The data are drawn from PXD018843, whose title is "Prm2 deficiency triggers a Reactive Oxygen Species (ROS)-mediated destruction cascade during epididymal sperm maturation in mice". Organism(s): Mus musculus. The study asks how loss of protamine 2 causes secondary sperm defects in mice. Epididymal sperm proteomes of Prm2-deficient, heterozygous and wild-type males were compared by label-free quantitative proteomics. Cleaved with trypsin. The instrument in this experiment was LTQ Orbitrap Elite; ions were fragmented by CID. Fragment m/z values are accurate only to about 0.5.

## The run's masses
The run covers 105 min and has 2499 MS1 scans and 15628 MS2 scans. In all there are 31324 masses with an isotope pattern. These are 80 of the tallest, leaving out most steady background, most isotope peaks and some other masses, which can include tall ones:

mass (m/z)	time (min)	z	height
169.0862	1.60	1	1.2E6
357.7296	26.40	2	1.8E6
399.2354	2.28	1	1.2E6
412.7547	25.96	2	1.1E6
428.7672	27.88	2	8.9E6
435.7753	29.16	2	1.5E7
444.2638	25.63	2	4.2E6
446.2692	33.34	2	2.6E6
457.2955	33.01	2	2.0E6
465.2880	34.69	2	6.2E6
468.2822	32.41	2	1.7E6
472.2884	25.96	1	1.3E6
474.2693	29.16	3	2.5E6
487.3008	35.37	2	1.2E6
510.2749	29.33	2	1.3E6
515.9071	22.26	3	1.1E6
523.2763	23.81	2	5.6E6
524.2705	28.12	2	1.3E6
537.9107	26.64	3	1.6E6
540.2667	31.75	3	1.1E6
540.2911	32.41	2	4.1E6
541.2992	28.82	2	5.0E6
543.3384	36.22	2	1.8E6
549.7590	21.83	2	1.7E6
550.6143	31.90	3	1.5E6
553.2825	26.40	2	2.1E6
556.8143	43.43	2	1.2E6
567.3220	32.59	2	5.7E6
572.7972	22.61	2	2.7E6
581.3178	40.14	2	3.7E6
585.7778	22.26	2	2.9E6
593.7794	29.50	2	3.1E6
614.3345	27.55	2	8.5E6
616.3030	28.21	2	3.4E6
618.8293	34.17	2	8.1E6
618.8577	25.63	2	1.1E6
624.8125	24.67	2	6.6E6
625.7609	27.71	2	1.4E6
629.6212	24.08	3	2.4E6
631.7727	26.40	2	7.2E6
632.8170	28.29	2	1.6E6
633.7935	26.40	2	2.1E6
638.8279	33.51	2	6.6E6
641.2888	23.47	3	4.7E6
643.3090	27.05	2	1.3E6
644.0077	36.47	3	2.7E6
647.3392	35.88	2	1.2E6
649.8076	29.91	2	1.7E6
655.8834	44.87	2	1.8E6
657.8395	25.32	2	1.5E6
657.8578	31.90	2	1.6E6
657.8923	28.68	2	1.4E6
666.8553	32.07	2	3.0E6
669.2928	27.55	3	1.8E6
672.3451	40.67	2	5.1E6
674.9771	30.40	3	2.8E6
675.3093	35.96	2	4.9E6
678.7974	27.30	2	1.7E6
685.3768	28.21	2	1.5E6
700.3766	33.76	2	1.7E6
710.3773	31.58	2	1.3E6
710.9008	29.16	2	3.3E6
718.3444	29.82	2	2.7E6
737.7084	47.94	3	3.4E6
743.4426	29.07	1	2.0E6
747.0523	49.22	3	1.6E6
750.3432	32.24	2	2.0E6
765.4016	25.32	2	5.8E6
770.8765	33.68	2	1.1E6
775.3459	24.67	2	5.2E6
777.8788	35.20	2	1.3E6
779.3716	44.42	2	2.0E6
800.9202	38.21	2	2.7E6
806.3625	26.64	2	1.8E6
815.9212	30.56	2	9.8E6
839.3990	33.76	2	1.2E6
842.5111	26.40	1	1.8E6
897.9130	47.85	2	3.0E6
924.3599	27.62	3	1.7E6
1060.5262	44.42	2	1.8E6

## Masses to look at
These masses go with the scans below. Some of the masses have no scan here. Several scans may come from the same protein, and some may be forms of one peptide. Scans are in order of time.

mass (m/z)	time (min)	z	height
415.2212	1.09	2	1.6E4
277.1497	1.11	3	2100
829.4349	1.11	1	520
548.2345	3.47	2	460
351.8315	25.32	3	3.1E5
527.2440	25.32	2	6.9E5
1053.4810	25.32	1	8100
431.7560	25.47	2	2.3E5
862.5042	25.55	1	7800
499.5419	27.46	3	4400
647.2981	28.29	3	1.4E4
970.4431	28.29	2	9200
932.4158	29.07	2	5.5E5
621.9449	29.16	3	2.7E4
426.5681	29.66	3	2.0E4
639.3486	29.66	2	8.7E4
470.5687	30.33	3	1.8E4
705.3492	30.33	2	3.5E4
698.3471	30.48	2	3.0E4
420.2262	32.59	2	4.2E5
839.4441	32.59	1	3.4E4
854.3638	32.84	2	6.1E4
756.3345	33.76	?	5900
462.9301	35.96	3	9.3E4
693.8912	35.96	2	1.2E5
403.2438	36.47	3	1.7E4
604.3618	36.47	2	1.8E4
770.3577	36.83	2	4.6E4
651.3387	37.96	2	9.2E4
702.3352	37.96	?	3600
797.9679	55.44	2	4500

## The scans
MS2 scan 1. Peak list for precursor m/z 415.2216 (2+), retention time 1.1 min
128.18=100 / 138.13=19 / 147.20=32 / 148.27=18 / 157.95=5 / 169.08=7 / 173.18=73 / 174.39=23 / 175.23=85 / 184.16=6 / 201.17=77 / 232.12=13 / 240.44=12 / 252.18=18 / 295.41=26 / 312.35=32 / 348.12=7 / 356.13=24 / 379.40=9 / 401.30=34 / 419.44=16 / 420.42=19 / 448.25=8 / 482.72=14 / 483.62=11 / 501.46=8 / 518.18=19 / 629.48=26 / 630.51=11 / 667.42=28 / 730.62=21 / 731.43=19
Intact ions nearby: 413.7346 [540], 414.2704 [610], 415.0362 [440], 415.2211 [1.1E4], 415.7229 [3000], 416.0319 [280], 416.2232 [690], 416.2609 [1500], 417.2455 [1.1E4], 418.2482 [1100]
Leading candidate: VTM[Oxidation]AVHR [almost certain, 99%]
Fragment matches: y1 (175.23), y2 (312.35), y5 (629.48), y6 (730.62), b2 (201.17), b3 (348.12), b4 (419.44), b2-NH3 (184.16), b4-H2O (401.30), a2 (173.18), y5 isotope (630.51)

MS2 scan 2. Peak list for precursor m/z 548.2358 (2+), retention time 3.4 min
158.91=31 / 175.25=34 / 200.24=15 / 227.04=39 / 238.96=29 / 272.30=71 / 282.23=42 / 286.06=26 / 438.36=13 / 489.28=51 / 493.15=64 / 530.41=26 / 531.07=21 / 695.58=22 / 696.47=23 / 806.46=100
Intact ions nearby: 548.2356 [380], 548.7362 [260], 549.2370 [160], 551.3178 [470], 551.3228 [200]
Leading candidate: SALEEEM[Oxidation]DR [almost certain, 98%]
Fragment matches: y1 (175.25), y5 (695.58), b3 (272.30), b5 (530.41), b7 (806.46)

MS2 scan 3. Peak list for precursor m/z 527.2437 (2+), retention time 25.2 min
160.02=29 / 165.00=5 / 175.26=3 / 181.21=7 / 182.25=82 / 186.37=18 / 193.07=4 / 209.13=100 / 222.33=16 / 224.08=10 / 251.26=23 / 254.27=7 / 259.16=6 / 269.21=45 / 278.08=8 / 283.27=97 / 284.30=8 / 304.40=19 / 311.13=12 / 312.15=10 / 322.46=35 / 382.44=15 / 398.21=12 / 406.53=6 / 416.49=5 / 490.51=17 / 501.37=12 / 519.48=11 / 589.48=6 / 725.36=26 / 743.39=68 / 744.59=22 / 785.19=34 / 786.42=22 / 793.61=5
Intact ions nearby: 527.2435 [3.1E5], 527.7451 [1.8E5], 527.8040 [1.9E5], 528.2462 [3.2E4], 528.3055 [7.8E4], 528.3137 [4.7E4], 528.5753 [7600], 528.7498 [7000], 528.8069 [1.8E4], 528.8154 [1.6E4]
Leading candidate: YFSHIHSY [almost certain, 99%]
Fragment matches: y1 (182.25), y2 (269.21), y4 (519.48), y6 (743.39), b2 (311.13), b3 (398.21), b6 (785.19), y4-H2O (501.37), y6-H2O (725.36), a2 (283.27), y2-H2O or y4-H2O++ (251.26)

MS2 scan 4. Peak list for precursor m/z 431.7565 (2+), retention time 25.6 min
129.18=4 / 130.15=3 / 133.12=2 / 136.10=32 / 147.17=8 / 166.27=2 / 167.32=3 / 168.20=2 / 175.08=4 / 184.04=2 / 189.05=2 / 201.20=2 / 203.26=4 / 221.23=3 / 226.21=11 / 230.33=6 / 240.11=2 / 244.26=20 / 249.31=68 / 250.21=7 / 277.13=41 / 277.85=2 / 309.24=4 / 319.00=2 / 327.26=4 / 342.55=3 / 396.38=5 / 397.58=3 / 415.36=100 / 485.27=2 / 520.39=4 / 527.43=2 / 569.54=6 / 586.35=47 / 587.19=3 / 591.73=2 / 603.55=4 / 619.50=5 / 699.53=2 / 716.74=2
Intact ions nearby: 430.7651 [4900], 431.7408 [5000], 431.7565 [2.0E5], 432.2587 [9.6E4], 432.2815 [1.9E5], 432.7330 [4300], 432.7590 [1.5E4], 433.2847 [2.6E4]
Leading candidate: LYTQLPK [highly likely, 90%]
Fragment matches: y1 (147.17), y2 (244.26), y5 (586.35), b2 (277.13), b5 (619.50), y1-H2O (129.18), y2-H2O (226.21), a2 (249.31), imm(Y) (136.10), y5 isotope (587.19)

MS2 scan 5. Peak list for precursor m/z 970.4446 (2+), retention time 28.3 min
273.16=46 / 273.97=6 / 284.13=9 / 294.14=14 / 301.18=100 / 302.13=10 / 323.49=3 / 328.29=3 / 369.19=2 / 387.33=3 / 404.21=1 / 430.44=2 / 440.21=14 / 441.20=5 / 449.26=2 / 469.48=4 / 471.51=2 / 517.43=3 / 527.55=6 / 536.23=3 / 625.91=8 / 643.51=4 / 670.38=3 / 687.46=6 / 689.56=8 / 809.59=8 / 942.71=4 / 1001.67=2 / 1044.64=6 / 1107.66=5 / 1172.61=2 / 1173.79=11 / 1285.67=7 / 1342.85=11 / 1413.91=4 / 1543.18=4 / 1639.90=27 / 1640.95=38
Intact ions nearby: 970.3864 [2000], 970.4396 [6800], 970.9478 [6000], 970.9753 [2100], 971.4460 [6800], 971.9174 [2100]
Leading candidate: HYPEAGIQYSSTTTGDGR [almost certain, 99%]
Fragment matches: y4 (404.21), y10 (1044.64), y11 (1172.61), y12 (1285.67), y12++ (643.51), y13 (1342.85), y14 (1413.91), y16 (1639.90), b2 (301.18), b4 (527.55), y4-NH3 (387.33), y7-H2O (689.56), a2 (273.16)

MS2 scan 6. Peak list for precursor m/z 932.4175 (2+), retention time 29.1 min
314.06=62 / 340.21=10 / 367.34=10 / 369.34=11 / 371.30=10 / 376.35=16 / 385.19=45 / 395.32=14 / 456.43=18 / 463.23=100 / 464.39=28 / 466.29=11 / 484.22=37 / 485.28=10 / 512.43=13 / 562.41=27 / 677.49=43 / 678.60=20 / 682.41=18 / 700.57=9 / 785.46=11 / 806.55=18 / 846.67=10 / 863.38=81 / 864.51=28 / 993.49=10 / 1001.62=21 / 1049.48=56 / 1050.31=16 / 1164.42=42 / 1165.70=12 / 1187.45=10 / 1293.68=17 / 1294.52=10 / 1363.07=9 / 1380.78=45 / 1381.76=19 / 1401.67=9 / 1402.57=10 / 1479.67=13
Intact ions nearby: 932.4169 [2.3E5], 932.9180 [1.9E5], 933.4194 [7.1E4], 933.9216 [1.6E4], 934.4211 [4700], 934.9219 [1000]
Leading candidate: AELAVSEDGEGEDVSNSR [almost certain, 99%]
Fragment matches: y3 (376.35), y4 (463.23), y5 (562.41), y6 (677.49), y7 (806.55), y8 (863.38), y10 (1049.48), y11 (1164.42), y12 (1293.68), y13 (1380.78), y14 (1479.67), b3 (314.06), b4 (385.19), b5 (484.22), b7 (700.57), b10 (1001.62), b12 (1187.45), b14 (1401.67), b4-H2O (367.34), b5-H2O (466.29), b7-H2O (682.41), a5 (456.43), y4 isotope (464.39), b5 isotope (485.28), y6 isotope (678.60), y8 isotope (864.51), y10 isotope (1050.31), y12 isotope (1294.52), y13 isotope (1381.76)

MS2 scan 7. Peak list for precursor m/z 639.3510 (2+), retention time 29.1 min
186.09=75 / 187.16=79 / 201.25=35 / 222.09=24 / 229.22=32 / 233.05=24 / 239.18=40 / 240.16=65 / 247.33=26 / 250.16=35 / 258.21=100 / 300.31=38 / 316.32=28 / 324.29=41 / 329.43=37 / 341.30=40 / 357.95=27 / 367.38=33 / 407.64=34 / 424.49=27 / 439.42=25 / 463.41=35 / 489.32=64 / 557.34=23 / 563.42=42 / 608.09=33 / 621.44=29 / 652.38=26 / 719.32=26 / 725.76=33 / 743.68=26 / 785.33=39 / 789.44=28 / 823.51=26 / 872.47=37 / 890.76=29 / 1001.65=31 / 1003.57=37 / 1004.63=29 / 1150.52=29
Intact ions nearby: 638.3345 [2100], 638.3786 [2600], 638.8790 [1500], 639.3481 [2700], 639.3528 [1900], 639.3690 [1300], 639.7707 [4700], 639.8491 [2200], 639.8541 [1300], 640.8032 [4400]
Leading candidate: RM[Oxidation]DLSGITLQK [highly likely, 90%]
Fragment matches: y4 (489.32), b7 (789.44), b9 (1003.57), b8-H2O (872.47), b9 isotope (1004.63)

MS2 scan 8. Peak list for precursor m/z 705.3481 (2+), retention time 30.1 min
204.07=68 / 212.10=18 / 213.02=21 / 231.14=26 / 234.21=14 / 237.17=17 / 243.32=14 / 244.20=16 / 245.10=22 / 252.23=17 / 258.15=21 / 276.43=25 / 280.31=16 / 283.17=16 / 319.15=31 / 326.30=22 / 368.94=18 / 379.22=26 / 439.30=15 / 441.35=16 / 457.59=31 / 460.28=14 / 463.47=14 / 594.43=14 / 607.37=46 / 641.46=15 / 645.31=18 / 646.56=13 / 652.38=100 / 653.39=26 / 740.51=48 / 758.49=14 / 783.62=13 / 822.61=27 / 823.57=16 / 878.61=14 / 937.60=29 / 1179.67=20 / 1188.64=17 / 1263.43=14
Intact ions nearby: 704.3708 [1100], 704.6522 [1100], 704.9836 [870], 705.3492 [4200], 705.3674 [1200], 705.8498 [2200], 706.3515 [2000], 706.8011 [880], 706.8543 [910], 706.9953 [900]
Leading candidate: ETLEDGLPVHDGK [almost certain, 99%]
Fragment matches: y2 (204.07), y3 (319.15), y6 (652.38), y8 (822.61), y9 (937.60), y11 (1179.67), b2 (231.14), b6 (645.31), b7 (758.49), y4-NH3 (439.30), y9-H2O++ (460.28), b3-H2O (326.30), b11-H2O (1188.64), y6 isotope (653.39), y8 isotope (823.57)

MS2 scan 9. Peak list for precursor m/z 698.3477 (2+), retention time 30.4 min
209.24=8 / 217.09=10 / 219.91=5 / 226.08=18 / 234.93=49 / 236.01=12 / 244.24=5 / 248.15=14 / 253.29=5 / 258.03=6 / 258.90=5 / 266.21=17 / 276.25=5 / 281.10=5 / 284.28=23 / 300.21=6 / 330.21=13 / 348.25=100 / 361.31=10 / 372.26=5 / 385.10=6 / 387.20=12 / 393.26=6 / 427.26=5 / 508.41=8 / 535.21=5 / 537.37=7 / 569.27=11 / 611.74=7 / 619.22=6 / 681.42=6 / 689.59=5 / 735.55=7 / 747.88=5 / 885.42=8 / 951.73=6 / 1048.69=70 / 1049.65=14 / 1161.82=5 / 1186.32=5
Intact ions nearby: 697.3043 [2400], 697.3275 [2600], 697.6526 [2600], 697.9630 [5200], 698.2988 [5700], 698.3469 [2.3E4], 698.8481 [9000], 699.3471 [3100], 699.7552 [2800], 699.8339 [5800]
Leading candidate: M[Oxidation]SIPM[Oxidation]DGTAVITK [almost certain, 99%]
Fragment matches: y2 (248.15), y3 (361.31), y9 (951.73), y10 (1048.69), y11 (1161.82), b2 (234.93), b3 (348.25), b2-H2O (217.09), b3-H2O (330.21), b4-H2O (427.26), y10 isotope (1049.65)

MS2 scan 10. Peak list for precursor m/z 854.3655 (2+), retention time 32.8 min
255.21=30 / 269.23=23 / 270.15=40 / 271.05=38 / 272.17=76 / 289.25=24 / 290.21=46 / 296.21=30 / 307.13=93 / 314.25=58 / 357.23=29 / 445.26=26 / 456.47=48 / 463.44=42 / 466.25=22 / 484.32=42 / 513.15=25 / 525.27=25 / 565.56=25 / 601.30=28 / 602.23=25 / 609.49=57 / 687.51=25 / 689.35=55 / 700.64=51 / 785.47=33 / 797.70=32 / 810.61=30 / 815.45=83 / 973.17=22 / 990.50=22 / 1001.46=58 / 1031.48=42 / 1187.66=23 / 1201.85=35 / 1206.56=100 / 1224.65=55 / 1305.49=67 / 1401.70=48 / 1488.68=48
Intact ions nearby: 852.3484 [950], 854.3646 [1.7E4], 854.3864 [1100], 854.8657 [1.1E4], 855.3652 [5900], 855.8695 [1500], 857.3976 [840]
Against scan 6, this peptide measures about 156.10 Da lighter. Shared peaks include that scan's b3, b5, b10, b12 and b14. Moved by the same mass: scan 6's y4 to 307.13 (y3 here), y13 to 1224.65 (y12 here).
Leading candidate: AELAVSEDGEGEDVSNS [almost certain, 99%]
Fragment matches: y3 (307.13), y12 (1224.65), b3 (314.25), b5 (484.32), b8 (815.45), b10 (1001.46), b12 (1187.66), b14 (1401.70), b15 (1488.68), y3-H2O (289.25), y3-NH3 (290.21), y10-H2O (990.50), b3-H2O (296.21), b5-H2O (466.25), a4 (357.23)

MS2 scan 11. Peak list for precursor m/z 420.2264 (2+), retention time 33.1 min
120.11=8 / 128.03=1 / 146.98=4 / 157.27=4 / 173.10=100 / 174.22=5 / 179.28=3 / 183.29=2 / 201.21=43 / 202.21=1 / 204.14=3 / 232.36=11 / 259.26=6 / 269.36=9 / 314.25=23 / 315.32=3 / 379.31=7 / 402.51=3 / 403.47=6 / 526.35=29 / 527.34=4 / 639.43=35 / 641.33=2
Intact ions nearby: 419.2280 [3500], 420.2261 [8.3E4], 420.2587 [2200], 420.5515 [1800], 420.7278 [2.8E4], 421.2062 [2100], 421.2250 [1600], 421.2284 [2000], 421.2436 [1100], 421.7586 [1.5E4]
Leading candidate: SLLFM[Oxidation]GR [almost certain, 98%]
Fragment matches: y2 (232.36), y3 (379.31), y4 (526.35), y5 (639.43), b2 (201.21), b3 (314.25), y1-H2O (157.27), b2-H2O (183.29), a2 (173.10), imm(F) (120.11), y4 isotope (527.34)

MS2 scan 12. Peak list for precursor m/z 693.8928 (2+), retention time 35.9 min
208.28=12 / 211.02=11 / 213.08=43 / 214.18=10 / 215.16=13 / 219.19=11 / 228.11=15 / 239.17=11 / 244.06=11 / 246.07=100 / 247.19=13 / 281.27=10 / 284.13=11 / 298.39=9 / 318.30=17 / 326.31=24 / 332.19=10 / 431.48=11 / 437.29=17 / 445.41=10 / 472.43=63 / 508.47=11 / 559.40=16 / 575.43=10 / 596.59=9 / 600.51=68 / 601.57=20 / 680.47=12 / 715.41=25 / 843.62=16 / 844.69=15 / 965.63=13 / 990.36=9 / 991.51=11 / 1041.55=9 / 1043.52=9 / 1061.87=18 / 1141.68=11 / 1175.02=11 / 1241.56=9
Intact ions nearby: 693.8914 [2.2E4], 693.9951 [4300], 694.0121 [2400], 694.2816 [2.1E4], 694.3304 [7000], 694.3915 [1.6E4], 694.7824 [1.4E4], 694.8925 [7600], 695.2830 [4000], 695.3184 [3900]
Leading candidate: VLLAFQDKPEAR [almost certain, 99%]
Fragment matches: y2 (246.07), y4 (472.43), y5 (600.51), y6 (715.41), y7 (843.62), y8 (990.36), y9 (1061.87), b2 (213.08), b3 (326.31), b10 (1141.68), y2-H2O (228.11), a3 (298.39), y5 isotope (601.57)

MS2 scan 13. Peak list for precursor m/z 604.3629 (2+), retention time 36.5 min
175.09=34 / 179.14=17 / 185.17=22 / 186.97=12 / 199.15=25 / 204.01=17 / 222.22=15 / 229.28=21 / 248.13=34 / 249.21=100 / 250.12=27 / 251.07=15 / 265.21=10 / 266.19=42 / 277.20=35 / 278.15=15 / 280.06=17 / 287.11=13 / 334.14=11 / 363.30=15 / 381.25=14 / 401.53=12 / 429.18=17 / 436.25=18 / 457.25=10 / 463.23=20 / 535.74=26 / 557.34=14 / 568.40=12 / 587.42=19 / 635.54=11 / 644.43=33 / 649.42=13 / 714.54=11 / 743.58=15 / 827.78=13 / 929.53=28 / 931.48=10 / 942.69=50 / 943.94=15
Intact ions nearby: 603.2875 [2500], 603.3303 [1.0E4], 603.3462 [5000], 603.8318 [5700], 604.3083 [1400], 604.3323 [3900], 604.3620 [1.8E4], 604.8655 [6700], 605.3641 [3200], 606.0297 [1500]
Leading candidate: HKDIDILVVR [almost certain, 99%]
Fragment matches: y1 (175.09), y6 (714.54), y7 (827.78), y8 (942.69), b2 (266.19), b3 (381.25), b2-H2O (248.13), b2-NH3 (249.21), b3-H2O (363.30)

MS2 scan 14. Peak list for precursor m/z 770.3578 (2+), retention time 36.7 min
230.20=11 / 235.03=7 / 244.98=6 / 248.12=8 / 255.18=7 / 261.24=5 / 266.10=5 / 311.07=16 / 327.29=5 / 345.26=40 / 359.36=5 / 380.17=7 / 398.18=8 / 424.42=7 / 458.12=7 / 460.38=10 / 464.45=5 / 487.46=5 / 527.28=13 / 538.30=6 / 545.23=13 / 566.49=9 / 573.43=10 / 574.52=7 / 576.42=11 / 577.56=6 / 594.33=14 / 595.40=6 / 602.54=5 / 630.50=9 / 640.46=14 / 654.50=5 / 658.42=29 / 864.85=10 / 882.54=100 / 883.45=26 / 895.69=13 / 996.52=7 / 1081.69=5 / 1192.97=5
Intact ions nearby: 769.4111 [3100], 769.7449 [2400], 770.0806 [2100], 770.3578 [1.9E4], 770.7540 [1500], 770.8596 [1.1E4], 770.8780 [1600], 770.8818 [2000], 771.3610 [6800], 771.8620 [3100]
Leading candidate: ISM[Oxidation]YM[Oxidation]PPDIDPTK [almost certain, 99%]
Fragment matches: y2 (248.12), y3 (345.26), y4 (460.38), y5 (573.43), y8 (882.54), b5 (658.42), y2-H2O (230.20), y3-H2O (327.29), b5-H2O (640.46), y8 isotope (883.45)

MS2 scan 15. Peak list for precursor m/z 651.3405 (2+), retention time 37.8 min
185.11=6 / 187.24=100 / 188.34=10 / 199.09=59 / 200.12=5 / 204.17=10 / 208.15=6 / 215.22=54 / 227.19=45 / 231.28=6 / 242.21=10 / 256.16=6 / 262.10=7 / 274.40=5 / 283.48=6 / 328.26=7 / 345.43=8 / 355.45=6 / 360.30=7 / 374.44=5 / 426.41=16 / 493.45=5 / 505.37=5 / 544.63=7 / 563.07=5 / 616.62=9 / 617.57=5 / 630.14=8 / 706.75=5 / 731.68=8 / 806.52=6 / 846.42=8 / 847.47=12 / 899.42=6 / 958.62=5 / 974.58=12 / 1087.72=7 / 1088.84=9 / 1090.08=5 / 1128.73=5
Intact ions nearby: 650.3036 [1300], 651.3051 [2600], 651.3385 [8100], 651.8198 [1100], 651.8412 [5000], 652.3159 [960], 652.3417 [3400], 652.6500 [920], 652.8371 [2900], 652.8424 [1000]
Leading candidate: TLLQDDDNLVR [almost certain, 98%]
Fragment matches: y2 (274.40), y5 (616.62), y6 (731.68), y7 (846.42), y8 (974.58), y9 (1087.72), y9++ (544.63), b2 (215.22), b3 (328.26), y2-H2O (256.16), a2 (187.24)

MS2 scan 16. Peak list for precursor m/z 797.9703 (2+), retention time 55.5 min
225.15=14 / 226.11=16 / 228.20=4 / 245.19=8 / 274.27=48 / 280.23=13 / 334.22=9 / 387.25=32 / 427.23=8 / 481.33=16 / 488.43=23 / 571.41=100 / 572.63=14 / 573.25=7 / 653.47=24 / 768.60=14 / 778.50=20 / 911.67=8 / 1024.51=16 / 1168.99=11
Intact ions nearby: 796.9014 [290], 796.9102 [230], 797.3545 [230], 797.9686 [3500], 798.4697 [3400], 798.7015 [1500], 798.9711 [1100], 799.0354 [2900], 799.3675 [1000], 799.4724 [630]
Leading candidate: GAQGIVQSGLIPSLVR [highly likely, 90%]
Fragment matches: y2 (274.27), y3 (387.25), y5 (571.41), y11 (1168.99), b5 (427.23), b10 (911.67), b11 (1024.51)

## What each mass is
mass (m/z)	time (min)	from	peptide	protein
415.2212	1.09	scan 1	VTM[Oxidation]AVHR	Serpina16
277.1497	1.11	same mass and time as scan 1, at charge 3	VTM[Oxidation]AVHR	Serpina16
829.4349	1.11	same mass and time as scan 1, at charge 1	VTM[Oxidation]AVHR	Serpina16
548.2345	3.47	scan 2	SALEEEM[Oxidation]DR	Hmox2
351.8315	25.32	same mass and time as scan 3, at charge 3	YFSHIHSY	Serpina16
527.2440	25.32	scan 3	YFSHIHSY	Serpina16
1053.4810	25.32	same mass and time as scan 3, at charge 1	YFSHIHSY	Serpina16
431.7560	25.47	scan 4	LYTQLPK	Serpina16
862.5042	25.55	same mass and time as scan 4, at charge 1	LYTQLPK	Serpina16
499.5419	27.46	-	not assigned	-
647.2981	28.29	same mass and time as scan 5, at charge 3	HYPEAGIQYSSTTTGDGR	Ndufa10
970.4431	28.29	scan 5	HYPEAGIQYSSTTTGDGR	Ndufa10
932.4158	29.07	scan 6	AELAVSEDGEGEDVSNSR	Serpina16
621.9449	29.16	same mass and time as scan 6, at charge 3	AELAVSEDGEGEDVSNSR	Serpina16
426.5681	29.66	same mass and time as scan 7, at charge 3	RM[Oxidation]DLSGITLQK	Serpina16
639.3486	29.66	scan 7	RM[Oxidation]DLSGITLQK	Serpina16
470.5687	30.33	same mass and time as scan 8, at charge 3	ETLEDGLPVHDGK	Hmox2
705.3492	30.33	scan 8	ETLEDGLPVHDGK	Hmox2
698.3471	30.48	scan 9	M[Oxidation]SIPM[Oxidation]DGTAVITK	Ccin
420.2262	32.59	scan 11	SLLFM[Oxidation]GR	Serpina16
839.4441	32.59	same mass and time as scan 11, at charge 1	SLLFM[Oxidation]GR	Serpina16
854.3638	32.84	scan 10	AELAVSEDGEGEDVSNS	Serpina16
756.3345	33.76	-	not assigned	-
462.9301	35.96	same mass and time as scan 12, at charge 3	VLLAFQDKPEAR	Serpina16
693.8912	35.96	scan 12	VLLAFQDKPEAR	Serpina16
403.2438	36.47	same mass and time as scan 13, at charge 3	HKDIDILVVR	Probable isocitrate dehydrogenase [NAD] gamma 2, mitochondrial (Q8BPC6)
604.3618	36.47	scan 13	HKDIDILVVR	Probable isocitrate dehydrogenase [NAD] gamma 2, mitochondrial (Q8BPC6)
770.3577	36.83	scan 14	ISM[Oxidation]YM[Oxidation]PPDIDPTK	Rsph14
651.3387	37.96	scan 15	TLLQDDDNLVR	Rsph14
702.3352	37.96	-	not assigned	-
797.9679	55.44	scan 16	GAQGIVQSGLIPSLVR	Rsph14

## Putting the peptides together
- Scans 1, 3, 4, 6, 7, 10, 11 and 12: 8 peptides of Serine (or cysteine) peptidase inhibitor, clade A (alpha-1 antiproteinase, antitrypsin), member 16 (Serpina16, D3Z660). These scans cover residues 54-60, 79-90, 247-254, 331-341, 346-370 and 397-403 of its 418 residues.
- Scans 2 and 8: 2 peptides of Heme oxygenase 2 (Hmox2, O70252). These scans cover residues 78-86 and 246-258 of its 315 residues.
- Scans 14, 15 and 16: 3 peptides of Radial spoke head 14 homolog (Rsph14, Q9D3W1). These scans cover residues 6-18, 74-84 and 141-156 of its 341 residues.